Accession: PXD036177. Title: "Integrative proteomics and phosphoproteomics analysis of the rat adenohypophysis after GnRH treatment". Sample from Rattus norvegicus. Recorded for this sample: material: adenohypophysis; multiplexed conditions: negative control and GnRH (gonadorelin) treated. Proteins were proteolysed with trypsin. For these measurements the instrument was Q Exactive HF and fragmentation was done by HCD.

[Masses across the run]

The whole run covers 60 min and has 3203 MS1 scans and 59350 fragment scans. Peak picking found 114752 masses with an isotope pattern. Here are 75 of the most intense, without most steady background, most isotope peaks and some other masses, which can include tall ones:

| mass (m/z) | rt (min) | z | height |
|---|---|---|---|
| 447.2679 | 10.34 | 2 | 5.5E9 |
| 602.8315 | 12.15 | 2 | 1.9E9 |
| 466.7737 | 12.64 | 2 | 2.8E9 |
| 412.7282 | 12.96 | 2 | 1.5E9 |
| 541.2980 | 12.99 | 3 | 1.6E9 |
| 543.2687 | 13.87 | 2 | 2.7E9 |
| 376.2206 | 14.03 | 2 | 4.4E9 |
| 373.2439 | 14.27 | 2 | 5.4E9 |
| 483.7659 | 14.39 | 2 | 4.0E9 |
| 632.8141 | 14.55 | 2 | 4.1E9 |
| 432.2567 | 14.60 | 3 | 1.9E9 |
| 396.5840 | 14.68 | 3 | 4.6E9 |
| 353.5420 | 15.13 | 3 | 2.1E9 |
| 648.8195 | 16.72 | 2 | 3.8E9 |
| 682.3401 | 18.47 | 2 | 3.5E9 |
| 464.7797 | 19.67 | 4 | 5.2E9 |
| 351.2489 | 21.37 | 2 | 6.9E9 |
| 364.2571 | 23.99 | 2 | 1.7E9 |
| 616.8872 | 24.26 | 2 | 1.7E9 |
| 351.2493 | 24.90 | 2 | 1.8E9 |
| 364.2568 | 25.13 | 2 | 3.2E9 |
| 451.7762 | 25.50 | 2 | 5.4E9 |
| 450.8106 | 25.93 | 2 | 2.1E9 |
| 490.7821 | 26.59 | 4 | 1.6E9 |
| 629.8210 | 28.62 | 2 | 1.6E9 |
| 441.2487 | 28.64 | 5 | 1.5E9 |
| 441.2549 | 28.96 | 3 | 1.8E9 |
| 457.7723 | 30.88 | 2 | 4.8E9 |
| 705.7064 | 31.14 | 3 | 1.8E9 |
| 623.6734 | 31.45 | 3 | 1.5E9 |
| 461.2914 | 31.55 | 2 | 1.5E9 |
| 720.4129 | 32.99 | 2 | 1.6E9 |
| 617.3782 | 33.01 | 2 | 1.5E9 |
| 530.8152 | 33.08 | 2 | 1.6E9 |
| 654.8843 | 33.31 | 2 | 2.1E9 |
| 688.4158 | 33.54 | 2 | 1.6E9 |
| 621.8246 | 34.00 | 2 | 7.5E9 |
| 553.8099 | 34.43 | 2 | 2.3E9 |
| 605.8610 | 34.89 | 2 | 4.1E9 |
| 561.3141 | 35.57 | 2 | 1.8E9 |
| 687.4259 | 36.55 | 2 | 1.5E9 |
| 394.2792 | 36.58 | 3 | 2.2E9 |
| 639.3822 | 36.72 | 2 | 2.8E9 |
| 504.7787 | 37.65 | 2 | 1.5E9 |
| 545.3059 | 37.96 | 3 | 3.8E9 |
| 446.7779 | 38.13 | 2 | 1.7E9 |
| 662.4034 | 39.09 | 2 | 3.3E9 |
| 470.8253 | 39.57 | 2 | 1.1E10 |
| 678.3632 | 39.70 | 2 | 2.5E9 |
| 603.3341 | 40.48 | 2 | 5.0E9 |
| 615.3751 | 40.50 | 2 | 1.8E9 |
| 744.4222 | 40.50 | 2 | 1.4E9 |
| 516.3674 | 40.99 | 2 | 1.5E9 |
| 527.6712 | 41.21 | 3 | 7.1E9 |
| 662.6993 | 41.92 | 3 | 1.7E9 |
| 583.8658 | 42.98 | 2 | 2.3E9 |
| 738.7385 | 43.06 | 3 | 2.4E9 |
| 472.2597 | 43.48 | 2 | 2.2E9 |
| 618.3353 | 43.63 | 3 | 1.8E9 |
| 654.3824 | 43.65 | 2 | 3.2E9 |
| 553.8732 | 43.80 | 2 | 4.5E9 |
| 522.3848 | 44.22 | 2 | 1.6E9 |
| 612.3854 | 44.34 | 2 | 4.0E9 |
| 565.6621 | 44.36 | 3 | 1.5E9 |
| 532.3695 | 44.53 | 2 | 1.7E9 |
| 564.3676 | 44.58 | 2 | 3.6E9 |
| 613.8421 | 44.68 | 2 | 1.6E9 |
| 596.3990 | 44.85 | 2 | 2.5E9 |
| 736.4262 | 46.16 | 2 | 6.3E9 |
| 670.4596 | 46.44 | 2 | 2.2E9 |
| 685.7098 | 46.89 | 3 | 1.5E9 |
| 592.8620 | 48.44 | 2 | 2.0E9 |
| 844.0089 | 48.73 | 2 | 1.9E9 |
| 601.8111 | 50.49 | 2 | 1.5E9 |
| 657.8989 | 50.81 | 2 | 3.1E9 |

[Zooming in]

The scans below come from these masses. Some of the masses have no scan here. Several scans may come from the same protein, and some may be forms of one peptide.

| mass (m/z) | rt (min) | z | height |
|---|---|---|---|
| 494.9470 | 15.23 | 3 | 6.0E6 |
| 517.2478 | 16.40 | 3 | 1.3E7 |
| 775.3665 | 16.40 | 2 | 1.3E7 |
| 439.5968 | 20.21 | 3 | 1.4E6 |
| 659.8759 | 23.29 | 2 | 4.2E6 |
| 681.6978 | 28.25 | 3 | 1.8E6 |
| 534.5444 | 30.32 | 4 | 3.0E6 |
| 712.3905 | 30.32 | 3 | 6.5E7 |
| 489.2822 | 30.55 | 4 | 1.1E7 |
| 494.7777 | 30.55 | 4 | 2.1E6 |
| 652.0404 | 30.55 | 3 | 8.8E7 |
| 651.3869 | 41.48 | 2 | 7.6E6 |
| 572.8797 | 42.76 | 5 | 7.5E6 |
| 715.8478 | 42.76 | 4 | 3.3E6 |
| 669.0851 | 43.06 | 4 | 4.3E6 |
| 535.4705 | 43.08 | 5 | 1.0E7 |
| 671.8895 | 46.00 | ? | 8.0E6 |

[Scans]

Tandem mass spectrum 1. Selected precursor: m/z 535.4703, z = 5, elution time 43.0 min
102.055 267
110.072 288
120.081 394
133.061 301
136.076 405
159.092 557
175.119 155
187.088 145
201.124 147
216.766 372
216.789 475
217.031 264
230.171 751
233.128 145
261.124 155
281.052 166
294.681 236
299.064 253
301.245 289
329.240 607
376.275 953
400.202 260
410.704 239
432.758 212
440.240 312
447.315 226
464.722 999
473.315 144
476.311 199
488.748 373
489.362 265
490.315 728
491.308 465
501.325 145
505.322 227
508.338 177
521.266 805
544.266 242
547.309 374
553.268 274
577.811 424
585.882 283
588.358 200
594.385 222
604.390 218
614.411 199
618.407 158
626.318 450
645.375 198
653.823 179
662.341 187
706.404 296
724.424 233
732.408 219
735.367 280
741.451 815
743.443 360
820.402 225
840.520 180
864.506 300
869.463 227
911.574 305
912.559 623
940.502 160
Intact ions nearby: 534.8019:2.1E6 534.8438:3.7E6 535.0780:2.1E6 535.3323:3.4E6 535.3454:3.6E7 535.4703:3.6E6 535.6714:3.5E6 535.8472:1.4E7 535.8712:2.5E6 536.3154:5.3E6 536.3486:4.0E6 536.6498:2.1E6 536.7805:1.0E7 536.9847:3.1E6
Likeliest peptide: [+229.1629]-YPGDHELLWEVEGVGHWHQR
ID confidence: 0.98
Matched peaks: 175.119 = y(1), 440.240 = y(3), 626.318 = y(4), 820.402 = y(6), 410.704 = y(6)²⁺, 488.748 = y(8)²⁺, 553.268 = y(9)²⁺, 547.309 = b(3), 662.341 = b(4), 400.202 = b(5)²⁺, 464.722 = b(6)²⁺, 521.266 = b(7)²⁺, 577.811 = b(8)²⁺, 735.367 = b(10)²⁺, 544.266 = y(9)-H2O²⁺, 102.055 = Imm-E, 110.072 = Imm-H, 136.076 = Imm-Y, 159.092 = Imm-W, 230.171 = whole tag

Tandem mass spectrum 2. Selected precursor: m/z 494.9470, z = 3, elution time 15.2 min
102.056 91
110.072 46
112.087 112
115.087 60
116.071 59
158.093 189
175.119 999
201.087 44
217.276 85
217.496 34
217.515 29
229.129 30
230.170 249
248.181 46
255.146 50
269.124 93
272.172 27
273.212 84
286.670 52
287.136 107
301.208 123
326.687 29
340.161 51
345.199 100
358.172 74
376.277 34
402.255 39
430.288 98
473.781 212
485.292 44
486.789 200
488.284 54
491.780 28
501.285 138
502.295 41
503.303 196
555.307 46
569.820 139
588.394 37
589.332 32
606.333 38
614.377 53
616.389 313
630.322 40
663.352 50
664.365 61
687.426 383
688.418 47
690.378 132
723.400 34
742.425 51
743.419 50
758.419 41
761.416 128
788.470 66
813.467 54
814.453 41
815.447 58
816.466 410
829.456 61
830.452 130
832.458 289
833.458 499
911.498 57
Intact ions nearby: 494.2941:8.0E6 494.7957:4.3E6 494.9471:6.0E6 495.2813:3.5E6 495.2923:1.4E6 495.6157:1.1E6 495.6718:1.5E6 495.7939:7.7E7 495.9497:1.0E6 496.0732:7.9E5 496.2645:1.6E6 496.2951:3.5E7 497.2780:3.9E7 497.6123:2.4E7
Likeliest peptide: [+229.1629]-DARPALETQPR
ID confidence: 0.99
Matched peaks: 175.119 = y(1), 272.172 = y(2), 501.285 = y(4), 630.322 = y(5), 814.453 = y(7), 911.498 = y(8), 569.820 = y(10)²⁺, 345.199 = b(1), 286.670 = b(3)²⁺, 491.780 = b(7)²⁺, 606.333 = b(9)²⁺, 158.093 = y(1)-NH3, 255.146 = y(2)-NH3, 555.307 = b(3)-NH3, 326.687 = b(4)-NH3²⁺, 723.400 = b(5)-NH3, 102.056 = Imm-E, 112.087 = Imm-R-NH3, 230.170 = whole tag

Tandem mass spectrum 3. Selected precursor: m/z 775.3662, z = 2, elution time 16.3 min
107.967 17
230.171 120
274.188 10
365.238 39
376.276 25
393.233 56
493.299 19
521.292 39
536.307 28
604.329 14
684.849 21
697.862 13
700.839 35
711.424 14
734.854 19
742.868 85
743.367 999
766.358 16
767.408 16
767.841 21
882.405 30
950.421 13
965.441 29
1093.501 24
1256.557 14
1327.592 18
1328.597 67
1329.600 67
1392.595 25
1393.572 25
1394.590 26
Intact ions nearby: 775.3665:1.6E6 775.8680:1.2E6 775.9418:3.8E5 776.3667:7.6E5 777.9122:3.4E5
Likeliest peptide: [+229.1629]-YQM[+15.9949]GC[+57.0215]EC[+57.0215]K[+229.1629]
ID confidence: 0.90
Matched peaks: 376.276 = y(1), 536.307 = y(2), 882.405 = y(5), 393.233 = b(1), 521.292 = b(2), 965.441 = y(6)-CH4SO, 1093.501 = y(7)-CH4SO, 604.329 = b(3)-CH4SO, 950.421 = b(6)-CH4SO, 365.238 = a(1), 493.299 = a(2), 743.367 = precursor-CH4SO²⁺, 766.358 = precursor-H2O²⁺, 230.171 = whole tag

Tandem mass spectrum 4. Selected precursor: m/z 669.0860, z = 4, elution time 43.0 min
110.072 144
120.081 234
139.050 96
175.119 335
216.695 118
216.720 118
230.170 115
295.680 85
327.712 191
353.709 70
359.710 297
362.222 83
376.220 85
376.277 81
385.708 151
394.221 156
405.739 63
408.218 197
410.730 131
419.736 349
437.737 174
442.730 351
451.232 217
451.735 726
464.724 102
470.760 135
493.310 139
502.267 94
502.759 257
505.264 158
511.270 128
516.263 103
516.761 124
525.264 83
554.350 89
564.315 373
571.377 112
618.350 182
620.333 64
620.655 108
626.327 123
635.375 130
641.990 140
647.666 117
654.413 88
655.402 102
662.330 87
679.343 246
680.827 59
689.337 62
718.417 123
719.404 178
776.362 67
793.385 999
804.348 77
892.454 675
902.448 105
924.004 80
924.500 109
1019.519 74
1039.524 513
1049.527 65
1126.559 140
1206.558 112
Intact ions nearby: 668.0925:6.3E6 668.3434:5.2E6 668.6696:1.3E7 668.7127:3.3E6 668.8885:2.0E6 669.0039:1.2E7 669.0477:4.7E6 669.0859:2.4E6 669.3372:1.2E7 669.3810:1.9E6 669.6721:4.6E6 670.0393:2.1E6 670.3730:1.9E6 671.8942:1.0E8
The same neutral mass as scan 1, at another charge and at about the same time. The peaks in common include scan 1's b(4), b(6)²⁺, y(1) and y(4).
Likeliest peptide: [+229.1629]-YPGDHELLWEVEGVGHWHQR
ID confidence: 0.60
Could also be: none of these - 0.40
Matched peaks: 175.119 = y(1), 626.327 = y(4), 662.330 = b(4), 464.724 = b(6)²⁺, 902.448 = y(7)-NH3, 110.072 = Imm-H, 230.170 = whole tag

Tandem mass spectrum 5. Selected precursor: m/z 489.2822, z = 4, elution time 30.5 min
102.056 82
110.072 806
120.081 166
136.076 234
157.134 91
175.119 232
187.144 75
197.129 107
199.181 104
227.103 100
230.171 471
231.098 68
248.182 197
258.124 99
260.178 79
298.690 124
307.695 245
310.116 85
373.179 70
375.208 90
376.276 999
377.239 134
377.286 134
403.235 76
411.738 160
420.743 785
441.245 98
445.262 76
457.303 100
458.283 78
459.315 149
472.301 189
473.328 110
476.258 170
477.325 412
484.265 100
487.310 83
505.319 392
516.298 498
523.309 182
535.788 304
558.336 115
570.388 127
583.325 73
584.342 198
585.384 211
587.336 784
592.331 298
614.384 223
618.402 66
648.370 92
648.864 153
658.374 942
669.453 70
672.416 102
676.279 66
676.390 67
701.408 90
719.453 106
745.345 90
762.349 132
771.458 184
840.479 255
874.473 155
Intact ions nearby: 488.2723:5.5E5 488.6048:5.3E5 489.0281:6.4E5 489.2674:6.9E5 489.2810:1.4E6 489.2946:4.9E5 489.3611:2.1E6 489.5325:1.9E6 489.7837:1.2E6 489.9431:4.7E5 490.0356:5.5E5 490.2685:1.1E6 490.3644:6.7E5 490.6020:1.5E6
Likeliest peptide: [+229.1629]-ASGAAAIITEPEHTK[+229.1629]
ID confidence: 0.99
Matched peaks: 376.276 = y(1), 477.325 = y(2), 614.384 = y(3), 307.695 = y(3)²⁺, 840.479 = y(5), 420.743 = y(5)²⁺, 535.788 = y(7)²⁺, 592.331 = y(8)²⁺, 445.262 = b(3), 516.298 = b(4), 587.336 = b(5), 658.374 = b(6), 771.458 = b(7), 459.315 = y(2)-H2O, 298.690 = y(3)-H2O²⁺, 411.738 = y(5)-H2O²⁺, 476.258 = y(6)-H2O²⁺, 583.325 = y(8)-H2O²⁺, 227.103 = EP internal, 231.098 = TE internal, 102.056 = Imm-E, 110.072 = Imm-H, 230.171 = whole tag

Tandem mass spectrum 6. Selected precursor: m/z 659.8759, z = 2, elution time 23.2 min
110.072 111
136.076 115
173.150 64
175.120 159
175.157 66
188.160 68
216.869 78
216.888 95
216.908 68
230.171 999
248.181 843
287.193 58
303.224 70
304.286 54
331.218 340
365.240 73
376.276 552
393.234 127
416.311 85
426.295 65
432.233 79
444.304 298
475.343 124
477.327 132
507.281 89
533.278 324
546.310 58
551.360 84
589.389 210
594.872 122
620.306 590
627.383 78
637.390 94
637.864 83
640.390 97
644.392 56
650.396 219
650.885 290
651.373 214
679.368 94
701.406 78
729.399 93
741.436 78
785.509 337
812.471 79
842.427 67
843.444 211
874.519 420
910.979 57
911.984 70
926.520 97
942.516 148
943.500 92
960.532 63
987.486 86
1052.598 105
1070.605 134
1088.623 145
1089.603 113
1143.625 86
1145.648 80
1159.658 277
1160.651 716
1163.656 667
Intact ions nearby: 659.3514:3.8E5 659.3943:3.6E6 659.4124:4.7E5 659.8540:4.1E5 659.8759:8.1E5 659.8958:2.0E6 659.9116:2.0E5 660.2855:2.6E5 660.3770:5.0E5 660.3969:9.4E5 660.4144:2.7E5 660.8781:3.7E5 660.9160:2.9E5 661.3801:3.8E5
Likeliest peptide: [+229.1629]-YNATYTK[+229.1629]
ID confidence: 0.99
Matched peaks: 376.276 = y(1), 477.327 = y(2), 640.390 = y(3), 741.436 = y(4), 812.471 = y(5), 926.520 = y(6), 393.234 = b(1), 507.281 = b(2), 679.368 = b(4), 842.427 = b(5), 365.240 = a(1), 651.373 = precursor-NH3²⁺, 136.076 = Imm-Y, 230.171 = whole tag

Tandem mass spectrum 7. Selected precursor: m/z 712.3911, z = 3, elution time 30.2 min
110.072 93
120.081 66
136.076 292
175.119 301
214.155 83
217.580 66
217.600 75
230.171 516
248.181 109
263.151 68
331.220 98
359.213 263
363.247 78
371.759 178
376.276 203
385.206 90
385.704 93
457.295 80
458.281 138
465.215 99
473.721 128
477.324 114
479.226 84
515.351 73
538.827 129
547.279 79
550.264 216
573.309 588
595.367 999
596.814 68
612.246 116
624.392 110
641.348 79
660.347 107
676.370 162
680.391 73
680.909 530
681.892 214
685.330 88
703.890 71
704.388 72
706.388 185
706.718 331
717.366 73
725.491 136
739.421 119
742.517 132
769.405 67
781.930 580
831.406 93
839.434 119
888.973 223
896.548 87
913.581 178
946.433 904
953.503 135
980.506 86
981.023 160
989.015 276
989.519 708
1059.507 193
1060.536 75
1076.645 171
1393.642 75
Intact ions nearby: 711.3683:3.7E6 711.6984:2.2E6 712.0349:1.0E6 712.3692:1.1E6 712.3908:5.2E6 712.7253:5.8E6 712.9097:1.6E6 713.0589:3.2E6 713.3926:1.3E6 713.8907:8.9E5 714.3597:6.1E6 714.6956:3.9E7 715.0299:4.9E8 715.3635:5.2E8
Likeliest peptide: [+229.1629]-EVDSGNDIYGNPIK[+229.1629]R
ID confidence: 0.99
Matched peaks: 175.119 = y(1), 742.517 = y(4), 371.759 = y(4)²⁺, 913.581 = y(6), 457.295 = y(6)²⁺, 1076.645 = y(7), 538.827 = y(7)²⁺, 595.367 = y(8)²⁺, 781.930 = y(12)²⁺, 839.434 = y(13)²⁺, 888.973 = y(14)²⁺, 359.213 = b(1), 458.281 = b(2), 573.309 = b(3), 660.347 = b(4), 717.366 = b(5), 831.406 = b(6), 946.433 = b(7), 1059.507 = b(8), 1393.642 = b(11), 981.023 = b(14)²⁺, 515.351 = y(2)-NH3, 725.491 = y(4)-NH3, 363.247 = y(4)-NH3²⁺, 896.548 = y(6)-NH3, 331.220 = a(1), 706.388 = precursor-H2O³⁺, 706.718 = precursor-NH3³⁺, 136.076 = Imm-Y, 230.171 = whole tag

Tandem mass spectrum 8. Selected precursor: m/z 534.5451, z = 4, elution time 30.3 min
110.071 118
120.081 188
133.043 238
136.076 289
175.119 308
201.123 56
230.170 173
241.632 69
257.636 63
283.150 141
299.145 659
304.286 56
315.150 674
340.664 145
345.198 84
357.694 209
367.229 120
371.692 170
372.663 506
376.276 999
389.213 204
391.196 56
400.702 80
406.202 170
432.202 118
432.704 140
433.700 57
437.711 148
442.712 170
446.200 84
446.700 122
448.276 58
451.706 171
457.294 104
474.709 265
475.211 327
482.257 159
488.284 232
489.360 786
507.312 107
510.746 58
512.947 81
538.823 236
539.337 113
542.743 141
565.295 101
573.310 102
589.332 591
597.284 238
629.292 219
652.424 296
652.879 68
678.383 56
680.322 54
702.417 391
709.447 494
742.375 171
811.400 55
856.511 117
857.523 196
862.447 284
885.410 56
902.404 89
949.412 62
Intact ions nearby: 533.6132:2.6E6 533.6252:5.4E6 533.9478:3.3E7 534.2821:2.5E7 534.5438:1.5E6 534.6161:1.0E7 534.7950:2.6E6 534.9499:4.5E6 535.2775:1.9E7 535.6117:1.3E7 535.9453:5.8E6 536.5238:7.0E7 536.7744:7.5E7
The same neutral mass as scan 7, in a different charge state and at about the same time. The peaks in common include scan 7's b(3), y(1), y(6)²⁺ and y(7)²⁺.
Likeliest peptide: [+229.1629]-EVDSGNDIYGNPIK[+229.1629]R
ID confidence: 0.65
Could also be: none of these - 0.35
Matched peaks: 175.119 = y(1), 457.294 = y(6)²⁺, 538.823 = y(7)²⁺, 652.879 = y(9)²⁺, 573.310 = b(3), 136.076 = Imm-Y, 230.170 = whole tag
Another precursor seems to contribute: [+229.1629]-HM[+15.9949]DLC[+57.0215]LTVVDR (3+, m/z 535.28): 389.213 = y(3), 488.284 = y(4), 589.332 = y(5), 629.292 = b(3), 702.417 = y(6), 742.375 = b(4), 862.447 = y(7), 902.404 = b(5)

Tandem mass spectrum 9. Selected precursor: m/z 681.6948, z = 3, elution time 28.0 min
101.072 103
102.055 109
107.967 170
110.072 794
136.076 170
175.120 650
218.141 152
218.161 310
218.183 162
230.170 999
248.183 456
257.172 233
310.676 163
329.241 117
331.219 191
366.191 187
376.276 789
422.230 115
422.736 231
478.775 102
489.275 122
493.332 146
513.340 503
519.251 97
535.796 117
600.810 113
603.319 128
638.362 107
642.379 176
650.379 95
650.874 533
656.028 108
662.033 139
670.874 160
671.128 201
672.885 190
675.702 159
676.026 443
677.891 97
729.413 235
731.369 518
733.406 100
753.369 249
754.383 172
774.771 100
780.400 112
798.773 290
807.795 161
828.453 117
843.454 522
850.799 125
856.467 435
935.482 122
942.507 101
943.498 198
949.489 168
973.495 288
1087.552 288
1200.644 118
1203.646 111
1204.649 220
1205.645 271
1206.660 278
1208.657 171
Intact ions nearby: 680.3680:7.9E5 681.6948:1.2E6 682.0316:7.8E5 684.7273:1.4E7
Likeliest peptide: [+229.1629]-VC[+57.0215]NQIENLNSEHK[+229.1629]
ID confidence: 0.99
Matched peaks: 376.276 = y(1), 513.340 = y(2), 257.172 = y(2)²⁺, 642.379 = y(3), 729.413 = y(4), 843.454 = y(5), 422.230 = y(5)²⁺, 478.775 = y(6)²⁺, 535.796 = y(7)²⁺, 329.241 = b(1), 489.275 = b(2), 603.319 = b(3), 731.369 = b(4), 973.495 = b(6), 1087.552 = b(7), 1200.644 = b(8), 675.702 = precursor-H2O³⁺, 676.026 = precursor-NH3³⁺, 101.072 = Imm-Q, 102.055 = Imm-E, 110.072 = Imm-H, 230.170 = whole tag

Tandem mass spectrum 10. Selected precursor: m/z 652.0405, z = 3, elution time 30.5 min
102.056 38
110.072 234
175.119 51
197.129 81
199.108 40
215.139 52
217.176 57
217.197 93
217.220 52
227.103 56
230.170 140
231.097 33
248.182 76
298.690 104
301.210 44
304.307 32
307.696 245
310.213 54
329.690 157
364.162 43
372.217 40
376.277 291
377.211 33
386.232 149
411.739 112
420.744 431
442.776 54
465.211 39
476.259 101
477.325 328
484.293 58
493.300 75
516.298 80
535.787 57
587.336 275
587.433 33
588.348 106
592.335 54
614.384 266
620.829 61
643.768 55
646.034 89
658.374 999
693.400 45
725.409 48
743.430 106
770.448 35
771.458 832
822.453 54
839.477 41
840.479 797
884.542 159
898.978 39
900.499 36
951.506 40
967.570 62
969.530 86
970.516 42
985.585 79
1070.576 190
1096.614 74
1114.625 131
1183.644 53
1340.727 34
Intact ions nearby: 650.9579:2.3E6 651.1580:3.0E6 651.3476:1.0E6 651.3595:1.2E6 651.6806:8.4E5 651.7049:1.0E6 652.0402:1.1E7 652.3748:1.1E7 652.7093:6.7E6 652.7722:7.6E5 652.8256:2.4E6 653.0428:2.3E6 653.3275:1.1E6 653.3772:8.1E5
The same neutral mass as scan 5, in a different charge state and at about the same time. Recurring here: scan 5's y(1), y(2), y(3), y(3)²⁺, y(5), y(5)²⁺, y(7)²⁺ and y(8)²⁺.
Likeliest peptide: [+229.1629]-ASGAAAIITEPEHTK[+229.1629]
ID confidence: 0.99
Matched peaks: 376.277 = y(1), 477.325 = y(2), 614.384 = y(3), 307.696 = y(3)²⁺, 743.430 = y(4), 372.217 = y(4)²⁺, 840.479 = y(5), 420.744 = y(5)²⁺, 969.530 = y(6), 1070.576 = y(7), 535.787 = y(7)²⁺, 1183.644 = y(8), 592.335 = y(8)²⁺, 301.210 = b(1), 516.298 = b(4), 587.336 = b(5), 658.374 = b(6), 771.458 = b(7), 884.542 = b(8), 985.585 = b(9), 1114.625 = b(10), 1340.727 = b(12), 298.690 = y(3)-H2O²⁺, 725.409 = y(4)-H2O, 411.739 = y(5)-H2O²⁺, 951.506 = y(6)-H2O, 476.259 = y(6)-H2O²⁺, 967.570 = b(9)-H2O, 1096.614 = b(10)-H2O, 646.034 = precursor-H2O³⁺, 197.129 = IT-H2O internal, 199.108 = EP-CO internal, 215.139 = IT internal, 227.103 = EP internal, 231.097 = TE internal, 364.162 = PEH internal, 465.211 = PEHT internal, 102.056 = Imm-E, 110.072 = Imm-H, 230.170 = whole tag

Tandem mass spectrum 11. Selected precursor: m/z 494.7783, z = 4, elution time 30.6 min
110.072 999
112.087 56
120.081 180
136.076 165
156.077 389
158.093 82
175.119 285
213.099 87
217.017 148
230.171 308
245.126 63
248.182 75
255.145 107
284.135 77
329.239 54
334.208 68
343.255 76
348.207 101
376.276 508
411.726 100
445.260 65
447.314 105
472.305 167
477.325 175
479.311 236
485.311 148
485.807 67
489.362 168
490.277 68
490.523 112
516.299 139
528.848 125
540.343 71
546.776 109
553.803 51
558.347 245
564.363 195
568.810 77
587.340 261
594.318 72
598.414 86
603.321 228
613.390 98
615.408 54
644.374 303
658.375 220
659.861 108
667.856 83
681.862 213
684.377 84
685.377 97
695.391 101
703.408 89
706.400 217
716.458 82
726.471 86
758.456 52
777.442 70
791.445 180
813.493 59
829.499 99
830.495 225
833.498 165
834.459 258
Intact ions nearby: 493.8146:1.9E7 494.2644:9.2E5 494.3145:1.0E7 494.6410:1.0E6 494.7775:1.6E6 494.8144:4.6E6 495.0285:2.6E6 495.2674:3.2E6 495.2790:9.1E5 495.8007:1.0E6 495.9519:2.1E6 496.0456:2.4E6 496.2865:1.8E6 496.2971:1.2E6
Compared with scan 5, the neutral mass is about 21.98 Da heavier. The peaks in common include that scan's b(3), b(4), b(5), b(6), y(1) and y(2). Shifted by that mass, divided by the ion's charge: that scan's y(7)²⁺ to 546.776, y(8)²⁺ to 603.321.
Likeliest peptide: [+229.1629]-ASGAAAIITEPEHTK[+229.1629] + a sodium ion in place of a proton (+21.982 Da) (site open)
ID confidence: 0.90
Matched peaks: 376.276 = y(1), 477.325 = y(2), 546.776 = y(7)²⁺, 603.321 = y(8)²⁺, 659.861 = y(9)²⁺, 695.391 = y(10)²⁺, 445.260 = b(3), 516.299 = b(4), 587.340 = b(5), 658.375 = b(6), 594.318 = y(8)-H2O²⁺, 490.277 = precursor-H2O⁴⁺, 490.523 = precursor-NH3⁴⁺, 110.072 = Imm-H, 230.171 = whole tag

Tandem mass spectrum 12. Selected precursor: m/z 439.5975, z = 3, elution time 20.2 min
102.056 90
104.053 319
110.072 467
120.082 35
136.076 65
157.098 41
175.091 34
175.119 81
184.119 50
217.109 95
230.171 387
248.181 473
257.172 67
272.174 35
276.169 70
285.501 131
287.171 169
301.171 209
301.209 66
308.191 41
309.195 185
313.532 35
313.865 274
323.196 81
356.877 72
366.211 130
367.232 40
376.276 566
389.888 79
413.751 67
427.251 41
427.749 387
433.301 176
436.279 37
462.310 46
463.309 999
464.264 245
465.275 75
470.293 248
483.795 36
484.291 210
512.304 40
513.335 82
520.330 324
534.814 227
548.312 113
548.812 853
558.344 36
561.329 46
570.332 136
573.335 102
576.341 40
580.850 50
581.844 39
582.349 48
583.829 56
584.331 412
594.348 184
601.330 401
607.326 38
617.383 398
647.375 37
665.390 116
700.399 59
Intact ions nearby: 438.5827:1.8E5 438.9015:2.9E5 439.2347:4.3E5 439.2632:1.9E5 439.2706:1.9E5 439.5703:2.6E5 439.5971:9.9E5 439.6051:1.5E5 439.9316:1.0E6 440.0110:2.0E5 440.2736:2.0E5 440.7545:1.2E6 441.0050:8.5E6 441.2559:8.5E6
Likeliest peptide: [+229.1629]-AYHVPSGK[+229.1629]
ID confidence: 0.99
Matched peaks: 376.276 = y(1), 433.301 = y(2), 520.330 = y(3), 617.383 = y(4), 309.195 = y(4)²⁺, 301.209 = b(1), 601.330 = b(3), 301.171 = b(3)²⁺, 700.399 = b(4), 436.279 = a(2), 573.335 = a(3), 110.072 = Imm-H, 136.076 = Imm-Y, 230.171 = whole tag

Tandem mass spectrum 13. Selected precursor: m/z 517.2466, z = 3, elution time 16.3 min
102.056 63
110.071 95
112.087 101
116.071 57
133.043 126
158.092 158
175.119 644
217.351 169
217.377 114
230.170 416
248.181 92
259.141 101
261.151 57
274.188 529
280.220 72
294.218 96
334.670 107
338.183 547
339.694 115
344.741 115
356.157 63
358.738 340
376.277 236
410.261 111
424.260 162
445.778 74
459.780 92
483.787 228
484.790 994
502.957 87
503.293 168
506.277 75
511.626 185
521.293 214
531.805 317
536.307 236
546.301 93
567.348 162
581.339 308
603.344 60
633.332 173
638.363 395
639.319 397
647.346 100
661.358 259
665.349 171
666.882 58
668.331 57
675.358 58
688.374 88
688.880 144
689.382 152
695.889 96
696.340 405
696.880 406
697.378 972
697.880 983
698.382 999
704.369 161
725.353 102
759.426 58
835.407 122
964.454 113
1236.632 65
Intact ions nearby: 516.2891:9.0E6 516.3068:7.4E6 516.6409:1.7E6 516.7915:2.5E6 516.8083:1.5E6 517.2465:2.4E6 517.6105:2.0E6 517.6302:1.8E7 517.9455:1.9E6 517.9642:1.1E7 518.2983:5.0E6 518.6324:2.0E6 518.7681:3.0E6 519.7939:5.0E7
The same neutral mass as scan 3, at another charge and at about the same time. The peaks in common include scan 3's b(2), y(1) and y(2).
Likeliest peptide: [+229.1629]-YQM[+15.9949]GC[+57.0215]EC[+57.0215]K[+229.1629]
ID confidence: 0.90
Matched peaks: 376.277 = y(1), 536.307 = y(2), 665.349 = y(3), 521.293 = b(2), 668.331 = b(3), 725.353 = b(4), 647.346 = y(3)-H2O, 102.056 = Imm-E, 133.043 = Imm-C(cam), 230.170 = whole tag
Another precursor seems to contribute: [+229.1629]-K[+229.1629]EMASGVNTR (3+, m/z 517.63): 175.119 = y(1), 546.301 = y(5), 633.332 = y(6), 704.369 = y(7), 835.407 = y(8), 964.454 = y(9)

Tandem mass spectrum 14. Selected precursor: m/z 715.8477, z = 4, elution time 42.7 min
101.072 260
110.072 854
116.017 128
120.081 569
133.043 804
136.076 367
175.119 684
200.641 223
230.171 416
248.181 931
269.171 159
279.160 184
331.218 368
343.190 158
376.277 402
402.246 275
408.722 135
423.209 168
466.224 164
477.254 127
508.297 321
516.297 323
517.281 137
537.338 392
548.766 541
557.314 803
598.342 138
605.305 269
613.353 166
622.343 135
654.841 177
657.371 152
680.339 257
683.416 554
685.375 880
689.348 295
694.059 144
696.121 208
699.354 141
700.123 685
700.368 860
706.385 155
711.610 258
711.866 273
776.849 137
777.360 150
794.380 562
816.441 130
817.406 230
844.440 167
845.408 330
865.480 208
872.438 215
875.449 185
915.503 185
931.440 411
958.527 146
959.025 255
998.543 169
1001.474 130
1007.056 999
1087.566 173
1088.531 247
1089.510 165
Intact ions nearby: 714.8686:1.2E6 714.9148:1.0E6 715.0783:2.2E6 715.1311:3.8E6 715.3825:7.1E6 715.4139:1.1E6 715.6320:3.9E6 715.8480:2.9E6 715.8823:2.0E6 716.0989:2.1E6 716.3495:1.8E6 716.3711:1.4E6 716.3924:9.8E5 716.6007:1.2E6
Likeliest peptide: [+229.1629]-GIHFC[+57.0215]HDLVSLC[+57.0215]NFHNYDNLR
ID confidence: 0.99
Matched peaks: 175.119 = y(1), 402.246 = y(3), 517.281 = y(4), 680.339 = y(5), 794.380 = y(6), 931.440 = y(7), 466.224 = y(7)²⁺, 776.849 = y(12)²⁺, 537.338 = b(3), 269.171 = b(3)²⁺, 844.440 = b(5), 548.766 = b(7)²⁺, 605.305 = b(8)²⁺, 654.841 = b(9)²⁺, 777.360 = y(6)-NH3, 689.348 = b(10)-H2O²⁺, 816.441 = a(5), 110.072 = Imm-H, 120.081 = Imm-F, 133.043 = Imm-C(cam), 136.076 = Imm-Y, 230.171 = whole tag

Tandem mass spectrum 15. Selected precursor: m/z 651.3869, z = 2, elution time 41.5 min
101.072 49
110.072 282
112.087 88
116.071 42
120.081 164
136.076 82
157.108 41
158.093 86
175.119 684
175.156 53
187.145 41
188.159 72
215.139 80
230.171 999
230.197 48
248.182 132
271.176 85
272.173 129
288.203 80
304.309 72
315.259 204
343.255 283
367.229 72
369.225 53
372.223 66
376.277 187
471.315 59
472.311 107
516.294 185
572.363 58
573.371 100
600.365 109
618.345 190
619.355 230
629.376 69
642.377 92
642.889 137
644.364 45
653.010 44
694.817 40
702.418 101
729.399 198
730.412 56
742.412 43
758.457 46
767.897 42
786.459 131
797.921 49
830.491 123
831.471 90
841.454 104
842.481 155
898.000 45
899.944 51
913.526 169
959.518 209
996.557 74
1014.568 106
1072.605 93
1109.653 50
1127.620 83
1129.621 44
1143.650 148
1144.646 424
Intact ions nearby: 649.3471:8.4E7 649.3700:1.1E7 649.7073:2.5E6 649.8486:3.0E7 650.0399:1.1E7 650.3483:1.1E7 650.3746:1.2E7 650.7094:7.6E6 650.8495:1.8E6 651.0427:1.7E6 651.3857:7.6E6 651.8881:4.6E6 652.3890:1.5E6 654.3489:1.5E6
Likeliest peptide: [+229.1629]-IQEELATLR
ID confidence: 0.99
Matched peaks: 175.119 = y(1), 288.203 = y(2), 573.371 = y(5), 702.418 = y(6), 959.518 = y(8), 343.255 = b(1), 471.315 = b(2), 729.399 = b(4), 842.481 = b(5), 913.526 = b(6), 1014.568 = b(7), 157.108 = y(1)-H2O, 158.093 = y(1)-NH3, 271.176 = y(2)-NH3, 372.223 = y(3)-NH3, 996.557 = b(7)-H2O, 1109.653 = b(8)-H2O, 315.259 = a(1), 572.363 = a(3), 642.377 = precursor-H2O²⁺, 101.072 = Imm-Q, 112.087 = Imm-R-NH3, 230.171 = whole tag

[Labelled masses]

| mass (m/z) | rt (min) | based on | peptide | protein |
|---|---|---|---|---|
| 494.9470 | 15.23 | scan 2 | [+229.1629]-DARPALETQPR | Fam169a |
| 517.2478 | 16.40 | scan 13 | [+229.1629]-YQM[+15.9949]GC[+57.0215]EC[+57.0215]K[+229.1629] | Timp2 |
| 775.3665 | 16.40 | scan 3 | [+229.1629]-YQM[+15.9949]GC[+57.0215]EC[+57.0215]K[+229.1629] | Timp2 |
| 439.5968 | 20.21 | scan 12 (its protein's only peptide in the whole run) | [+229.1629]-AYHVPSGK[+229.1629] | Map2k5 (rests on one peptide) |
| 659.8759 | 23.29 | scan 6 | [+229.1629]-YNATYTK[+229.1629] | Agpat5 |
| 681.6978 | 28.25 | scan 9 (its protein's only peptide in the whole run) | [+229.1629]-VC[+57.0215]NQIENLNSEHK[+229.1629] | Ifit3 (rests on one peptide) |
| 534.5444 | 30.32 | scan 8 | [+229.1629]-EVDSGNDIYGNPIK[+229.1629]R (uncertain) | Timp2, if the peptide is right |
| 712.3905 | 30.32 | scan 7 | [+229.1629]-EVDSGNDIYGNPIK[+229.1629]R | Timp2 |
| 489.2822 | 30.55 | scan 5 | [+229.1629]-ASGAAAIITEPEHTK[+229.1629] | Rcc2 |
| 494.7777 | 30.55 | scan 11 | [+229.1629]-ASGAAAIITEPEHTK[+229.1629] + a sodium ion in place of a proton (+21.982 Da) (site open) | Rcc2 |
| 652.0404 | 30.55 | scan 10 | [+229.1629]-ASGAAAIITEPEHTK[+229.1629] | Rcc2 |
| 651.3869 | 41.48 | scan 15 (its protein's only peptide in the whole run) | [+229.1629]-IQEELATLR | Sun2 (rests on one peptide) |
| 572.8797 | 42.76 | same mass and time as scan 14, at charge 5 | [+229.1629]-GIHFC[+57.0215]HDLVSLC[+57.0215]NFHNYDNLR | Gls |
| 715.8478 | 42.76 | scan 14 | [+229.1629]-GIHFC[+57.0215]HDLVSLC[+57.0215]NFHNYDNLR | Gls |
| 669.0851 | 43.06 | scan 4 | [+229.1629]-YPGDHELLWEVEGVGHWHQR (uncertain) | Fam169a, if the peptide is right |
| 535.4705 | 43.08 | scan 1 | [+229.1629]-YPGDHELLWEVEGVGHWHQR | Fam169a |
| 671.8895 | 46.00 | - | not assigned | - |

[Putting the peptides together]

- Scans 1 and 2: 2 peptides of Family with sequence similarity 169, member A (Fam169a, A0A8I6G2A6). These scans cover residues 235-254 and 403-413 of its 666 residues. Scan 4 may belong here too.
- Scans 3, 7 and 13: 2 peptides of Metalloproteinase inhibitor 2 (Timp2, P30121). These scans cover residues 54-68 and 148-155 of its 220 residues. Scan 8 may belong here too.